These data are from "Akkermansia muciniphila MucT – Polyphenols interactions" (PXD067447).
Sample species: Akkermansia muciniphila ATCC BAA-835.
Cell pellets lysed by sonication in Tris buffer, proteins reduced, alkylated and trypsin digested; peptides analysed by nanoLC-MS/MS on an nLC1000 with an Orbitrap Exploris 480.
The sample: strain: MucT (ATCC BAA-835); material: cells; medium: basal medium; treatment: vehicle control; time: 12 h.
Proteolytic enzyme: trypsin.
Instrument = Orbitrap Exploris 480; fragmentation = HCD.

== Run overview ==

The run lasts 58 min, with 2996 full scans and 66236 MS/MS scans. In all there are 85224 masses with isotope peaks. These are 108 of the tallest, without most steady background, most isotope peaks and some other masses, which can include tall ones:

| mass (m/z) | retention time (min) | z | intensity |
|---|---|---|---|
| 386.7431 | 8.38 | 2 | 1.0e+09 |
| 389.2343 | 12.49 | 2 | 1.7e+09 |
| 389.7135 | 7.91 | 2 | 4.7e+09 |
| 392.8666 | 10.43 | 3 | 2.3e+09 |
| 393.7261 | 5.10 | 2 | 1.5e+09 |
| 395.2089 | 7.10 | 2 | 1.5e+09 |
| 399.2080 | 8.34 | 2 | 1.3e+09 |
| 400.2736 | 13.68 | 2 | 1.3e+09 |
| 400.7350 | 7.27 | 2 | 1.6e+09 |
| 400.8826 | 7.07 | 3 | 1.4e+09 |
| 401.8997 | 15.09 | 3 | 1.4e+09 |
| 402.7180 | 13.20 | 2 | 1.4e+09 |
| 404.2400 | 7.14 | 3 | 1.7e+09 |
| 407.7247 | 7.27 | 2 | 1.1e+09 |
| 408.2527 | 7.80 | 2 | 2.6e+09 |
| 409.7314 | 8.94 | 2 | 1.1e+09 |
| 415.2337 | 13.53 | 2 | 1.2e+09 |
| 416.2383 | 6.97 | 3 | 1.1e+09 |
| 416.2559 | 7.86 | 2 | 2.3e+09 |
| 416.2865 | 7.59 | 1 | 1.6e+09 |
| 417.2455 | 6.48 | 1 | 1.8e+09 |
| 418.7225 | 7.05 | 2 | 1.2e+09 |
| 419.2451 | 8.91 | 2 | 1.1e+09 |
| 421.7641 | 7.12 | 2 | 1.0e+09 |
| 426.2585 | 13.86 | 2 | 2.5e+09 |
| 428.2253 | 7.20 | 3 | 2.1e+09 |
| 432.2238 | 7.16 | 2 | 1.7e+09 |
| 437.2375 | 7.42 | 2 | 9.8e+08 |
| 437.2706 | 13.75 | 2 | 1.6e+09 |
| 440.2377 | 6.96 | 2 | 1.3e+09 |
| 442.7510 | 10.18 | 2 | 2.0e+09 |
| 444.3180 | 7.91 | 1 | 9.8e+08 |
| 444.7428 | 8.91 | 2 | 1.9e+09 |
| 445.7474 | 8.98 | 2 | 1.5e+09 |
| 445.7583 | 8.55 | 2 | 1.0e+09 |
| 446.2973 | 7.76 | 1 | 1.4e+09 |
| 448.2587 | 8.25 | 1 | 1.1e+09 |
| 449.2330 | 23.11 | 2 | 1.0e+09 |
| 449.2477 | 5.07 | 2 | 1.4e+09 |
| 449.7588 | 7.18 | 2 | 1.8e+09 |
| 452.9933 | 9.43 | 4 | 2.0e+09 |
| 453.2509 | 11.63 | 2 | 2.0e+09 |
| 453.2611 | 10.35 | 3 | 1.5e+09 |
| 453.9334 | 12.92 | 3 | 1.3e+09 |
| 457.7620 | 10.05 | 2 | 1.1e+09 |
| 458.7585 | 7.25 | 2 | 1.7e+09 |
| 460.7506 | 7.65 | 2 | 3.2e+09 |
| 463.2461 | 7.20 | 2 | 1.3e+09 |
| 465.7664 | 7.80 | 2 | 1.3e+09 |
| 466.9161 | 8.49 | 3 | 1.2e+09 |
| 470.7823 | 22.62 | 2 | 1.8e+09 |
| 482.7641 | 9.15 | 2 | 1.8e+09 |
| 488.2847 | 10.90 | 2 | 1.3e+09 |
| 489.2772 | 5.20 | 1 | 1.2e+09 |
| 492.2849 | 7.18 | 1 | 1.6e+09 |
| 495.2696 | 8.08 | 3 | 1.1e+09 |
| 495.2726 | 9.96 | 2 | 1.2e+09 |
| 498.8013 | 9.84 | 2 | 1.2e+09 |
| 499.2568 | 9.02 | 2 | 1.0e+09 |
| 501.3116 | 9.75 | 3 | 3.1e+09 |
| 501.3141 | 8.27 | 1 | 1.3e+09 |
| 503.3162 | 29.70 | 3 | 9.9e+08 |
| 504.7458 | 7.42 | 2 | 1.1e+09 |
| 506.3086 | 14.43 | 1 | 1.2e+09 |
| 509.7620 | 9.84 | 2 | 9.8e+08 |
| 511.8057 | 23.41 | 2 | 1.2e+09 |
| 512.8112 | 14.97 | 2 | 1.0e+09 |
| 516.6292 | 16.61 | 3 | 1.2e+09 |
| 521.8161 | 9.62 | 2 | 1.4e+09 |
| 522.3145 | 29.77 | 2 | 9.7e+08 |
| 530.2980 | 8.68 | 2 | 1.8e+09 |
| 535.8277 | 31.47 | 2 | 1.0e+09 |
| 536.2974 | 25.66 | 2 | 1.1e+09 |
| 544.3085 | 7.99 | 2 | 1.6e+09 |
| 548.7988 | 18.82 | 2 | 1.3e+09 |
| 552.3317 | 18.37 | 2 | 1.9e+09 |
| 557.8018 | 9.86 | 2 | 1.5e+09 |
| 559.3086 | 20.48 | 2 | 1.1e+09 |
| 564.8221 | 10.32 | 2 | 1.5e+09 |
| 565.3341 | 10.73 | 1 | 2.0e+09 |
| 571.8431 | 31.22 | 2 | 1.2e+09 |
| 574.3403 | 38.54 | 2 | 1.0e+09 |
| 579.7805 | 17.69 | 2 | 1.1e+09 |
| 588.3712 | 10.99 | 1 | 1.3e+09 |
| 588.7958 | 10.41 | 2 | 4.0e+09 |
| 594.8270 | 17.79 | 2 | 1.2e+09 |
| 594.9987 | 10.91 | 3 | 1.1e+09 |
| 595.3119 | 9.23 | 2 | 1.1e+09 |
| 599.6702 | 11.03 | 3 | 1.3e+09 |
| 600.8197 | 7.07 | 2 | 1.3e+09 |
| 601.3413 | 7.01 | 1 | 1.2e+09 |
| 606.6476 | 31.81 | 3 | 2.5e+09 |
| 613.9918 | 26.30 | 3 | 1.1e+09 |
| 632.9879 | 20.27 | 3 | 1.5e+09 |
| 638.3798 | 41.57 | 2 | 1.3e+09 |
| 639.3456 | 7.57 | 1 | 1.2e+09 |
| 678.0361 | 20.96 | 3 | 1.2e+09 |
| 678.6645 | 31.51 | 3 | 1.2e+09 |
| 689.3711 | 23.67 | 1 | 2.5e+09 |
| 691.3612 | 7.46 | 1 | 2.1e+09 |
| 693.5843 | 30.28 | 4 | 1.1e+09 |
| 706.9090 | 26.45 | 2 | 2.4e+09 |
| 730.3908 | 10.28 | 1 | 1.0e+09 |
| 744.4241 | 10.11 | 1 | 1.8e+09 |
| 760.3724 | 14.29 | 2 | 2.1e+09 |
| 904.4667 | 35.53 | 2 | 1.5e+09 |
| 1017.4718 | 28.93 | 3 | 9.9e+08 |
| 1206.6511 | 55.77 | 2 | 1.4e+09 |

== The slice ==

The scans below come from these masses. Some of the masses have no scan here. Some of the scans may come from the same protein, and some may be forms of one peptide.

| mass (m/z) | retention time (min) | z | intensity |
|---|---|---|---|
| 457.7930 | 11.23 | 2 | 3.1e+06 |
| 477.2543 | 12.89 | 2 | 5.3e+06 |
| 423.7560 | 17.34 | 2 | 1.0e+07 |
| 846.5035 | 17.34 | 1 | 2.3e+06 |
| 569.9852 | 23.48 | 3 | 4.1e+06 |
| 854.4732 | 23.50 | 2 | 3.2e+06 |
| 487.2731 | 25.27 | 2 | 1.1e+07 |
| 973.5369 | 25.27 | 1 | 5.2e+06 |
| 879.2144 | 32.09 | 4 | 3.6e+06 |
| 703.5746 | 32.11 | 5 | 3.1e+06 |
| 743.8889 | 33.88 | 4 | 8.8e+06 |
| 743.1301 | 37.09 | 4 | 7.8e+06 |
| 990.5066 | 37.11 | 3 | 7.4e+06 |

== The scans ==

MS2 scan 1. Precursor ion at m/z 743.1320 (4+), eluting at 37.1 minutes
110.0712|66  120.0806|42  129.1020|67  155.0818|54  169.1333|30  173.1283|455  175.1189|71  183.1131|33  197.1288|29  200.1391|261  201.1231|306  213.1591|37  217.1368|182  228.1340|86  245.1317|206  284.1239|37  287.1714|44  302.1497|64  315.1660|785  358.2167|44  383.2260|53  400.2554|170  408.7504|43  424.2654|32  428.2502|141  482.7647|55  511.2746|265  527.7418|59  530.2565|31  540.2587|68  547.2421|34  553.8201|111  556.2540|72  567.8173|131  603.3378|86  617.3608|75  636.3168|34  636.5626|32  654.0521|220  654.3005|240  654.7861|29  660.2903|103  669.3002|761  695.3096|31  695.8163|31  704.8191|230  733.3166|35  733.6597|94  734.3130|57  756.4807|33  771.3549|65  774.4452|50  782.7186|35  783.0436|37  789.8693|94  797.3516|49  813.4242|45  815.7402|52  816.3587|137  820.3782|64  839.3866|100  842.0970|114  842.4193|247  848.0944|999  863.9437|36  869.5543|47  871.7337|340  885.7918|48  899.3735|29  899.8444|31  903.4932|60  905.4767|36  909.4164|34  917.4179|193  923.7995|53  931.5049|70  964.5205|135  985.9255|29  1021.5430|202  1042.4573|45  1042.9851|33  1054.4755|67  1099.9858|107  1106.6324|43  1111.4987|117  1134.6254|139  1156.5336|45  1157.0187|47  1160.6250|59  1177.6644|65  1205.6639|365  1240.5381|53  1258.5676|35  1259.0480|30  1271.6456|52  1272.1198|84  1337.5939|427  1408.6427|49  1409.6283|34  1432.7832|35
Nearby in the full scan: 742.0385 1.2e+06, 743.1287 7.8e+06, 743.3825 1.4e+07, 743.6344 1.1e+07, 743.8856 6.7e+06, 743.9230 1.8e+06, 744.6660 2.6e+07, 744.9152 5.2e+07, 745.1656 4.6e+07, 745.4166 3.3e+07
Fragment annotation: 848.09 is y23+++; 315.17 is b3; 669.30 is y5; 173.13 is a2; 1337.59 is y11; 201.12 is b2; 200.14 is LN-CO internal; 704.82 is y12++; 917.42 is y7; 400.26 is a4; 428.25 is b4; 1111.50 is y9; 660.29 is y11-H2O++; 789.87 is y14++; 228.13 is LN internal; 556.25 is y9++; 175.12 is y1; 540.26 is y4; 1054.48 is y8; 110.07 is imm. H; 527.74 is y8++; 923.80 is y25+++; 1240.54 is y10; 815.74 is y22+++; 1408.64 is y12; 885.79 is y24+++; 287.17 is a3; 120.08 is imm. F; 284.12 is PEG internal; 782.72 is y21+++; 547.24 is y9-H2O++; 183.11 is b2-H2O; 424.27 is PVAR internal; 695.82 is y12-H2O++; 169.13 is PV-CO internal; 197.13 is PV internal
Putative peptide: SLNIPVARPINTDGLAPEGHTFESMFR
Match probability: 0.99
From: Periplasmic solute binding protein (Amuc_0053, B2ULB0)

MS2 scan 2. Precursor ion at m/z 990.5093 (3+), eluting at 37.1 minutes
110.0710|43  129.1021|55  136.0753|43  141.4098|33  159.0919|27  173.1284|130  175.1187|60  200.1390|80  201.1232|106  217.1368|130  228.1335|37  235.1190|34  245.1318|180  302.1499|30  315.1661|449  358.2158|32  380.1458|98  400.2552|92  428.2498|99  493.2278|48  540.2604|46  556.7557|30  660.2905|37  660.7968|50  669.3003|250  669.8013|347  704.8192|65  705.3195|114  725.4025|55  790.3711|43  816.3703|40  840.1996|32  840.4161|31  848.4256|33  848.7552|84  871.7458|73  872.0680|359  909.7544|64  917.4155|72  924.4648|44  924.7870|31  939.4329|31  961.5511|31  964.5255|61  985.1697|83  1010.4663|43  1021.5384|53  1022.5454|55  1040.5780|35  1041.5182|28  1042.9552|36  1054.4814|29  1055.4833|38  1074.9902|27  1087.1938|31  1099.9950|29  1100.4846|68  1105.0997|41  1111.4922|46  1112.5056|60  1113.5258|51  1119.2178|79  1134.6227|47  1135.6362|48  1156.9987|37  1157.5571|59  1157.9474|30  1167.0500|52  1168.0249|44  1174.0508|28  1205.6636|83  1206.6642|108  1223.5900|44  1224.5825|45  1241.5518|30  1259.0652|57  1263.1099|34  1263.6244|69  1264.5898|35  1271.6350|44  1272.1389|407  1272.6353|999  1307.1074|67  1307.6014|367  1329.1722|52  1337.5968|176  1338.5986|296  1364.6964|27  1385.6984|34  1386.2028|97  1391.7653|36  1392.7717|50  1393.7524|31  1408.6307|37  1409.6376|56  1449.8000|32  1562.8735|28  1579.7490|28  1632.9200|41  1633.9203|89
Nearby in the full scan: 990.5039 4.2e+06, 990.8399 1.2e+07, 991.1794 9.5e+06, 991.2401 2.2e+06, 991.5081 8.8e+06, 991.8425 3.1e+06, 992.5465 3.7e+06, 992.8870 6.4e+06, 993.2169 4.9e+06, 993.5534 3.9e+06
Same neutral mass as scan 1, at another charge and at about the same time. The peaks in common include scan 1's y4, y5, y7, y8, y9, y11, y12 and y12++.
Fragment annotation: 315.17 is b3; 669.30 is y5; 1337.60 is y11; 173.13 is a2; 201.12 is b2; 428.25 is b4; 400.26 is a4; 917.42 is y7; 704.82 is y12++; 175.12 is y1; 1409.64 is y12 M+1; 1392.77 is b13 M+1; 660.80 is y11-H2O++ M+1; 540.26 is y4; 1111.49 is y9; 1271.64 is y23++; 110.07 is imm. H; 1632.92 is b16; 816.37 is y6; 1055.48 is y8 M+1; 1408.63 is y12; 660.29 is y11-H2O++; 1391.77 is b13; 1263.11 is y23-NH3++; 1054.48 is y8
Putative peptide: SLNIPVARPINTDGLAPEGHTFESMFR
Match probability: 0.90
From: Periplasmic solute binding protein (Amuc_0053, B2ULB0)

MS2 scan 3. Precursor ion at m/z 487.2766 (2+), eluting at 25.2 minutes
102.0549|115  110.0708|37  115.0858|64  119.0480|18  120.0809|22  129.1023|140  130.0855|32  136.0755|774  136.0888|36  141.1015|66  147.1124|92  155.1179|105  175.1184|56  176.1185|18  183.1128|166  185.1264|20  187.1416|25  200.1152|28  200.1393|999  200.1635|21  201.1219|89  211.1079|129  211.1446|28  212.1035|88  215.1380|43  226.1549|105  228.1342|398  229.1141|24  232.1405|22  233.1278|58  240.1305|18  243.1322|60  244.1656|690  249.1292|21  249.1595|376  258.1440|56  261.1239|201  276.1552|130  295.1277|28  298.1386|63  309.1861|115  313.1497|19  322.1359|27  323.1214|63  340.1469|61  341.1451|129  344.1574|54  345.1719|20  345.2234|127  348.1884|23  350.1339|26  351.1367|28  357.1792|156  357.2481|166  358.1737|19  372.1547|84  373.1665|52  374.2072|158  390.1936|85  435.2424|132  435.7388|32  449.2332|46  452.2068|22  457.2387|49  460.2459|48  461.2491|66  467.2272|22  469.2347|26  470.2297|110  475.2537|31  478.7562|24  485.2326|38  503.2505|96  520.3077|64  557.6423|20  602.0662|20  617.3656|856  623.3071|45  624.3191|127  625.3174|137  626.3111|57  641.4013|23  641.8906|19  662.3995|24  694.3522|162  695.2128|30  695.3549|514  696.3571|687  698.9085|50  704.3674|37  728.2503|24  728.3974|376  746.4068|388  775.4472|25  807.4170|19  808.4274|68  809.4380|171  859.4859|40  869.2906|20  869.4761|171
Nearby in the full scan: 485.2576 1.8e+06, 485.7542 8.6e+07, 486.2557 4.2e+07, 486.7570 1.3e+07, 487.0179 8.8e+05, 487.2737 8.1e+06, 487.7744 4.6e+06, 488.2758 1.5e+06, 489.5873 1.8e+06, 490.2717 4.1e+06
Fragment annotation: 200.14 is a2; 617.37 is y5; 136.08 is imm. Y; 244.17 is y2; 228.13 is b2; 746.41 is y6; 728.40 is y6-H2O; 261.12 is PY internal; 357.25 is y3; 374.21 is PYL internal; 357.18 is b3; 129.10 is y1-H2O; 211.11 is b2-NH3; 102.05 is imm. E; 309.19 is y5++; 226.15 is y2-H2O; 503.25 is LEPY internal; 147.11 is y1; 520.31 is y4; 340.15 is b3-NH3; 243.13 is LE internal; 233.13 is PY-CO internal; 215.14 is LE-CO internal; 859.49 is y7; 130.09 is y1-NH3; 211.14 is LP internal; 478.76 is p-NH3++
Putative peptide: NLEPYLPK
Match probability: 0.90
From: Periplasmic solute binding protein (Amuc_0053, B2ULB0)

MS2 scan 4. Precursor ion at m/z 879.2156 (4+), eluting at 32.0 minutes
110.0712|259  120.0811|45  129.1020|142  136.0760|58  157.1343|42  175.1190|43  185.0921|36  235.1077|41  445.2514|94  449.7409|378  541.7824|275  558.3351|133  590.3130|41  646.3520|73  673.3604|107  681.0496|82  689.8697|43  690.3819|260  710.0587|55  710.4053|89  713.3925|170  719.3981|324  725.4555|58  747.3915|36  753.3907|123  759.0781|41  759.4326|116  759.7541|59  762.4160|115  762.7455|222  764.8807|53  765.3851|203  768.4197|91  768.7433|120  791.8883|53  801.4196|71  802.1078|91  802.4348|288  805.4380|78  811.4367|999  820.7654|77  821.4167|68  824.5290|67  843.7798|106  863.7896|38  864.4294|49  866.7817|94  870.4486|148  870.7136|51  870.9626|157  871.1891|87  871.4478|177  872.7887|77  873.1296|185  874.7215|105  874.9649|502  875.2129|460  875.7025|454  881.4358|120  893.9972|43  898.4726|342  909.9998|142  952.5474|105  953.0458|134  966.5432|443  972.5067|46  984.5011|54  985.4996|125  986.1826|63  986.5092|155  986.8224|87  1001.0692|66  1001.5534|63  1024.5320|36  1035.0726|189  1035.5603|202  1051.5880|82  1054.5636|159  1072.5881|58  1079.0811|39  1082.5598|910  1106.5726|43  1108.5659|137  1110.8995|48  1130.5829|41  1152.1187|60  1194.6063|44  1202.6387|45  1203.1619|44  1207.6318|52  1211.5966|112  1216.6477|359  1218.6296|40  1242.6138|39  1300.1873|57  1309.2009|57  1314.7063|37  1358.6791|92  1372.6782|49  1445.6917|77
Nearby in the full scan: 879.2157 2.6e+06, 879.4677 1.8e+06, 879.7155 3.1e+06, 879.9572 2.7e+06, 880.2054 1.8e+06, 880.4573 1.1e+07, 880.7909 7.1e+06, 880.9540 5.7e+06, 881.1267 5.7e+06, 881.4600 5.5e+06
Fragment annotation: 811.44 is b23+++; 1082.56 is y11; 874.96 is p-NH3++++; 875.21 is p-NH3++++ M+1; 966.54 is b19++; 449.74 is y9++; 1216.65 is b23++; 898.47 is y9; 719.40 is b21+++; 541.78 is y11++; 690.38 is b20+++; 110.07 is imm. H; 1035.07 is b20++; 873.13 is b25+++ M+1; 1054.56 is b11; 986.51 is b28+++ M+1; 910.00 is b18++; 1108.57 is y21-H2O++; 558.34 is y6; 985.50 is y10; 881.44 is y9-NH3; 1211.60 is y12; 673.36 is y7; 843.78 is b24+++; 874.72 is p-H2O++++; 445.25 is y5; 1358.68 is y13; 768.42 is b22+++; 710.41 is b14-NH3++; 872.79 is b25+++; 820.77 is y23+++; 1445.69 is y14; 801.42 is y8; 986.18 is b28+++; 1152.12 is b22++; 1300.19 is b25-NH3++; 791.89 is y15++; 1207.63 is b23-H2O++; 120.08 is imm. F; 175.12 is y1; 157.13 is a2; 235.11 is SF internal; 185.09 is PS internal
Putative peptide: AIGGSRVQVADLLRPNGNLHSFEPSPQDIAAAGR
Match probability: 0.90
From: Periplasmic solute binding protein (Amuc_0053, B2ULB0)

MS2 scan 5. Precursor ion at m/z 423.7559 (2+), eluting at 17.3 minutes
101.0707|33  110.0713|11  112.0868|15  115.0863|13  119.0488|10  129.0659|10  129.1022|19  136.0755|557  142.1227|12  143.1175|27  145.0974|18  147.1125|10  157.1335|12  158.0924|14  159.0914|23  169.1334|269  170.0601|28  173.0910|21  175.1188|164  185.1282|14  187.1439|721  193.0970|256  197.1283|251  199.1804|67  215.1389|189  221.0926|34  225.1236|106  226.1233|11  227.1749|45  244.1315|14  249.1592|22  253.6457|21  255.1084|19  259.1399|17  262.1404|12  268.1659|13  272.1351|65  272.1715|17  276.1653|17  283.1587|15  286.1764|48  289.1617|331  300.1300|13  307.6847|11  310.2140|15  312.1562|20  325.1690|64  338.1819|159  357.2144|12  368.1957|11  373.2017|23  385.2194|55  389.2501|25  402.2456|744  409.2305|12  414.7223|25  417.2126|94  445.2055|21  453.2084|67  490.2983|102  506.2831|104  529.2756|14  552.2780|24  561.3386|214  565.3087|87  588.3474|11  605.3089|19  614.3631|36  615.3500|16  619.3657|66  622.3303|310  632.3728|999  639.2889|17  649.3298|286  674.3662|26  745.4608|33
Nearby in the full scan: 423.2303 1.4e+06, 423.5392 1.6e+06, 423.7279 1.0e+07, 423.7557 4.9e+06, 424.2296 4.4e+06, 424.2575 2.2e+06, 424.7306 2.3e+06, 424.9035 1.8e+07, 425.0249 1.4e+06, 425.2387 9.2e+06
Fragment annotation: 632.37 is y6; 187.14 is a2; 197.13 is b2-H2O; 561.34 is y5; 215.14 is b2; 175.12 is y1; 490.30 is y4; 286.18 is b3; 614.36 is y6-H2O; 745.46 is y7; 389.25 is y3; 276.17 is y2; 259.14 is y2-NH3; 615.35 is y6-NH3; 112.09 is imm. R-NH3; 244.13 is AAT internal; 158.09 is y1-NH3; 268.17 is b3-H2O; 357.21 is b4; 307.68 is y6-H2O++
Putative peptide: TLAATLTR
Match probability: 0.99
From: Periplasmic solute binding protein (Amuc_0053, B2ULB0)

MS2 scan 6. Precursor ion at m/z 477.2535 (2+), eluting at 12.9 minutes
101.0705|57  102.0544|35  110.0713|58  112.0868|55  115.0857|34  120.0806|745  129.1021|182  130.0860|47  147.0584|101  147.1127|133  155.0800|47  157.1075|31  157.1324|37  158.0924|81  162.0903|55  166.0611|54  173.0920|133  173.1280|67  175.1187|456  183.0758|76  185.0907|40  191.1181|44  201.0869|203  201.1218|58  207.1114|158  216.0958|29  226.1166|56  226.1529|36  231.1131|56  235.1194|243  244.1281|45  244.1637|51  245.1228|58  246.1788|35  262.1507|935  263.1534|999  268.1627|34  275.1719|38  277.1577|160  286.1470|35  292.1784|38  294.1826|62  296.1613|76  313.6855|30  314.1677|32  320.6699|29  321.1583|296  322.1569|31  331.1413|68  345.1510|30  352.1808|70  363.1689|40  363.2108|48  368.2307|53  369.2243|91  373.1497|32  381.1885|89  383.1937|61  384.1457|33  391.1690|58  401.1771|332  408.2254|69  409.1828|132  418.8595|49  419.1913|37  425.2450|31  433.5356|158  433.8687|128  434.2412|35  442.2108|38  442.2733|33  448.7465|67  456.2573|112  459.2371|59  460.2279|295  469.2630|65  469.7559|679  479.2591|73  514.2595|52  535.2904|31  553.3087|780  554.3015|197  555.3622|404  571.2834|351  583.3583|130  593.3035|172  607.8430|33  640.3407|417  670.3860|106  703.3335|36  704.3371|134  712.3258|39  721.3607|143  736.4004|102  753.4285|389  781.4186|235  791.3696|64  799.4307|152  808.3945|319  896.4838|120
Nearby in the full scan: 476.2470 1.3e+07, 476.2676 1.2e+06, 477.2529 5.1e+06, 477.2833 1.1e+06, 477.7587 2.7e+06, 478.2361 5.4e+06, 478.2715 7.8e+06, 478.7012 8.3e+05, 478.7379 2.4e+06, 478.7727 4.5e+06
Fragment annotation: 553.31 is y5; 640.34 is y6; 753.43 is y7; 201.09 is b2; 277.16 is y5++; 173.09 is a2; 456.26 is y4; 736.40 is y7-NH3; 369.22 is y3; 296.16 is b3-H2O; 183.08 is b2-H2O; 383.19 is b4-H2O; 112.09 is imm. R-NH3; 102.05 is a1; 314.17 is b3; 320.67 is y6++
Putative peptide: EALSPSPRP
Match probability: 0.90
From: Periplasmic solute binding protein (Amuc_0053, B2ULB0)

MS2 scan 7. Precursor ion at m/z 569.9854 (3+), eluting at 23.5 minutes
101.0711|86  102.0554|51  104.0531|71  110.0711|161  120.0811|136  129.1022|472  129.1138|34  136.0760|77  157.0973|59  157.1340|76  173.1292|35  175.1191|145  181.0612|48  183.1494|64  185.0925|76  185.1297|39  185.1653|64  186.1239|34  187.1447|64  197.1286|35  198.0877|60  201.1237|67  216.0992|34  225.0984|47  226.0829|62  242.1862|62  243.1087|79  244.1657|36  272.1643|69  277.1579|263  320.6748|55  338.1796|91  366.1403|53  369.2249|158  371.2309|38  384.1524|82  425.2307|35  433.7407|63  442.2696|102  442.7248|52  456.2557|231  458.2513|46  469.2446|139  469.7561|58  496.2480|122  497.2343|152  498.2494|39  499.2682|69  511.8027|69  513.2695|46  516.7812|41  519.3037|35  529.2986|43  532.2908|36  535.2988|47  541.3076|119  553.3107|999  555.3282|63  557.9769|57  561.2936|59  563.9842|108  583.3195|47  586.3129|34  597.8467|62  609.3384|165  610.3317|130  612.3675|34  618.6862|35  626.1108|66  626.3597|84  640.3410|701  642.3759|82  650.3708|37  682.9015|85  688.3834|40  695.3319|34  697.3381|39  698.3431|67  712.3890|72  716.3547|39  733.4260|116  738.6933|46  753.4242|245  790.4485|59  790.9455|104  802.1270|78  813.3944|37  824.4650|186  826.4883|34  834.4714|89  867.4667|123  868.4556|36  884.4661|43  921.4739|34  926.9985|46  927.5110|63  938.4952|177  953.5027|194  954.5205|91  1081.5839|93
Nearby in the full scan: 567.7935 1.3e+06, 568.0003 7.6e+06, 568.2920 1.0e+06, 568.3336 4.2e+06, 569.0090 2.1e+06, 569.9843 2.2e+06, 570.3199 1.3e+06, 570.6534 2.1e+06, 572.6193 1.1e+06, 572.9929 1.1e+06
Compared with scan 6, this peptide measures about 754.44 Da heavier. The peaks in common include that scan's y3, y4, y5, y5++, y6, y6++ and y7.
Fragment annotation: 553.31 is y5; 640.34 is y6; 277.16 is y5++; 753.42 is y7; 456.26 is y4; 953.50 is y9; 824.47 is y8; 938.50 is b9-NH3; 609.34 is b6-H2O; 369.22 is y3; 497.23 is b5-NH3; 610.33 is b6-NH3; 867.47 is b8-NH3; 496.25 is b5-H2O; 541.31 is y10++; 733.43 is y14++; 563.98 is p-H2O+++; 790.95 is y15++ M+1; 442.27 is IKEA internal; 1081.58 is y10; 101.07 is a1; 682.90 is y13++; 384.15 is b4-NH3; 243.11 is b2; 185.09 is SP internal; 157.13 is AL-CO internal; 201.12 is LS internal; 433.74 is b8-H2O++; 242.19 is IK internal; 597.85 is y11++; 226.08 is b2-NH3; 198.09 is NT-H2O internal; 157.10 is SP-CO internal; 790.45 is y15++; 469.76 is b9-NH3++; 320.67 is y6++; 102.06 is imm. E; 535.30 is y5-H2O; 225.10 is b2-H2O; 185.13 is AL internal; 371.23 is IKE internal; 532.29 is y10-H2O++; 173.13 is LS-CO internal; 129.11 is imm. R; 216.10 is NT internal
Putative peptide: QNTGIIKEALSPSPRP
Match probability: 0.99
From: Periplasmic solute binding protein (Amuc_0053, B2ULB0)

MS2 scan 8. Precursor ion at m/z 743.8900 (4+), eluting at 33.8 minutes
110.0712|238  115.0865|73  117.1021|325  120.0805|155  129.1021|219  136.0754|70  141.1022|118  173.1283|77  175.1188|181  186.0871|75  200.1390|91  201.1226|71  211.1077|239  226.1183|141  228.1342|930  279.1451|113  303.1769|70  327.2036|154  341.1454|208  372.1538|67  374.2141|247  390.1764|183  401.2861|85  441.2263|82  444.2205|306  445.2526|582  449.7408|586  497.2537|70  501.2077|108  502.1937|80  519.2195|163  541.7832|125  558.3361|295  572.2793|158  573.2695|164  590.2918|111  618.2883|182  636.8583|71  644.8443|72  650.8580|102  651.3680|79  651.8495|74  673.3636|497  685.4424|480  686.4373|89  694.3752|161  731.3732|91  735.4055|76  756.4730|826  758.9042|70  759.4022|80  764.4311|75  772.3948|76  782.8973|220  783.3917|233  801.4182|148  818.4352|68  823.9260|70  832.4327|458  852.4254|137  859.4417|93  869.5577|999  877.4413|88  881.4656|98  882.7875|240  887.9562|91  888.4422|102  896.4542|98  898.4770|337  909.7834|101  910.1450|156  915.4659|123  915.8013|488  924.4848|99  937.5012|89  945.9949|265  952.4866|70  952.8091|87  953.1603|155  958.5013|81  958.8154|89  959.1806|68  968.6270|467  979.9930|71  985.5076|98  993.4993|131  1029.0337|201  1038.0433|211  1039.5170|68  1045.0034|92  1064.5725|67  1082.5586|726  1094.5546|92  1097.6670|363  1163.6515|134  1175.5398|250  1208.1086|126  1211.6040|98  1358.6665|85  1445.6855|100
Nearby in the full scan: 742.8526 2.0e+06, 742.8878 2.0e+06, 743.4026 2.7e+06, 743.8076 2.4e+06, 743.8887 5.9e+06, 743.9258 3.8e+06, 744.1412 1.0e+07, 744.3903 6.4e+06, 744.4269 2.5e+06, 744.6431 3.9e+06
Against scan 4, the neutral mass is about 541.30 Da lighter. Recurring here: that scan's y9, y9++, y10, y11, y11++, y12, y13 and y14. Shifted by that mass, divided by the ion's charge: that scan's b20++ to 764.43 (b14++ here), b22++ to 881.47 (b16++ here), b23++ to 945.99 (b17++ here).
Fragment annotation: 228.13 is b2; 1082.56 is y11; 449.74 is y9++; 445.25 is y5; 673.36 is y7; 915.80 is y26+++; 898.48 is y9; 558.34 is y6; 945.99 is b17++; 374.21 is y4; 882.79 is y25+++; 211.11 is b2-NH3; 110.07 is imm. H; 1038.04 is b19++; 341.15 is PQD internal; 1029.03 is b19-H2O++; 175.12 is y1; 120.08 is imm. F; 327.20 is b3; 801.42 is y8; 226.12 is PQ internal; 1163.65 is b11; 1208.11 is b22++; 541.78 is y11++; 501.21 is HSFE internal; 1445.69 is y14; 1211.60 is y12; 881.47 is b16++; 985.51 is y10; 200.14 is a2; 1358.67 is y13; 441.23 is y9-NH3++; 958.50 is y27+++; 764.43 is b14++; 303.18 is y3; 1039.52 is y20++
Putative peptide: VQVADLLRPNGNLHSFEPSPQDIAAAGR
Match probability: 0.99
From: Periplasmic solute binding protein (Amuc_0053, B2ULB0)
Further peaks fit a co-eluting peptide: FGGQEVIAGNIIIR (2+), giving 390.18 is b4; 401.29 is y3; 519.22 is b5; 618.29 is b6; 731.37 is b7; 756.47 is y7; 869.56 is y8; 968.63 is y9; 1097.67 is y10

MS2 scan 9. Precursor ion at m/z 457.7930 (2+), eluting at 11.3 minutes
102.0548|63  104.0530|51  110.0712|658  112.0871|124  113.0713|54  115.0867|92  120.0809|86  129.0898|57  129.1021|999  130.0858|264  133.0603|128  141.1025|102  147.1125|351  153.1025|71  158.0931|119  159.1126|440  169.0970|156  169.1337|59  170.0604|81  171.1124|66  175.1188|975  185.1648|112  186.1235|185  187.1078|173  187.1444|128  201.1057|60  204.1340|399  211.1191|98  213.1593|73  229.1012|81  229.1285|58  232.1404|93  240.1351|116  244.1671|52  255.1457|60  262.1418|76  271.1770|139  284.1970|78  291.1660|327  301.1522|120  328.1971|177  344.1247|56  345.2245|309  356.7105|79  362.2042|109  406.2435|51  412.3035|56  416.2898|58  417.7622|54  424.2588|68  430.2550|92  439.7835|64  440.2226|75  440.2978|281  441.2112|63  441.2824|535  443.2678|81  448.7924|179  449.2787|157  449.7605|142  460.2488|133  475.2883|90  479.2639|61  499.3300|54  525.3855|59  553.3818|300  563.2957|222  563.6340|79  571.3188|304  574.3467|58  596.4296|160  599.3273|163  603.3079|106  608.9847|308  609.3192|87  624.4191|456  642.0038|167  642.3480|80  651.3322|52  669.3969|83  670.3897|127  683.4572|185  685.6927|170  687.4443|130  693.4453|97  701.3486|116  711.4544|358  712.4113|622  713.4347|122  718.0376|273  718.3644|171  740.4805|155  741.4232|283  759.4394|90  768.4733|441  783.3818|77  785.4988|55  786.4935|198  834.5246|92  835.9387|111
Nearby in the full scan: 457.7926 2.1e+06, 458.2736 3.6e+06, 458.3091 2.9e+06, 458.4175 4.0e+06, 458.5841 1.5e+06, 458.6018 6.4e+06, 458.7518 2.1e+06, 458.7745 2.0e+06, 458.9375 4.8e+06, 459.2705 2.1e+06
Fragment annotation: 129.10 is y1-H2O; 624.42 is b6; 768.47 is b8; 204.13 is y2; 711.45 is b7; 147.11 is y1; 291.17 is y3; 553.38 is b5; 440.30 is b4; 130.09 is y1-NH3; 683.46 is a7; 186.12 is y2-H2O; 448.79 is p-H2O++; 187.11 is y2-NH3; 449.28 is p-NH3++; 740.48 is a8; 687.44 is y7; 112.09 is imm. R-NH3; 362.20 is y4; 211.12 is b2-NH3; 693.45 is b7-H2O; 475.29 is y5; 284.20 is VLA internal; 525.39 is a5; 412.30 is a4
Putative peptide: ARLVLASGK
Match probability: 0.99
From: Periplasmic solute binding protein (Amuc_0053, B2ULB0)

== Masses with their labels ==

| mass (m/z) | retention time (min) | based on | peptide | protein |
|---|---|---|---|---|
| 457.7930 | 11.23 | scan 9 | ARLVLASGK | Periplasmic solute binding protein (B2ULB0) |
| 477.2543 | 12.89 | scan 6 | EALSPSPRP | Periplasmic solute binding protein (B2ULB0) |
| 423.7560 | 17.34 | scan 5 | TLAATLTR | Periplasmic solute binding protein (B2ULB0) |
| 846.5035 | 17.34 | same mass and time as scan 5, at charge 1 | TLAATLTR | Periplasmic solute binding protein (B2ULB0) |
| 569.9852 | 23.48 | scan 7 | QNTGIIKEALSPSPRP | Periplasmic solute binding protein (B2ULB0) |
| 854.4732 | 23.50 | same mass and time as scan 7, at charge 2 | QNTGIIKEALSPSPRP | Periplasmic solute binding protein (B2ULB0) |
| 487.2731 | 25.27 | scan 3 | NLEPYLPK | Periplasmic solute binding protein (B2ULB0) |
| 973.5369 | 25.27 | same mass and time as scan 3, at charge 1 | NLEPYLPK | Periplasmic solute binding protein (B2ULB0) |
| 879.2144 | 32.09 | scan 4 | AIGGSRVQVADLLRPNGNLHSFEPSPQDIAAAGR | Periplasmic solute binding protein (B2ULB0) |
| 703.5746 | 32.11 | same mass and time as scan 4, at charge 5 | AIGGSRVQVADLLRPNGNLHSFEPSPQDIAAAGR | Periplasmic solute binding protein (B2ULB0) |
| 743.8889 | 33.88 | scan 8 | VQVADLLRPNGNLHSFEPSPQDIAAAGR | Periplasmic solute binding protein (B2ULB0) |
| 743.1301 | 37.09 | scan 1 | SLNIPVARPINTDGLAPEGHTFESMFR | Periplasmic solute binding protein (B2ULB0) |
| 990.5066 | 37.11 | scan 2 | SLNIPVARPINTDGLAPEGHTFESMFR | Periplasmic solute binding protein (B2ULB0) |

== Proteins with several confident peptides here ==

- Scans 1, 2, 3, 4, 5, 6, 7, 8 and 9: 8 peptides of Periplasmic solute binding protein (Amuc_0053, B2ULB0). These scans cover residues 45-95, 156-163 and 271-313 of its 313 residues.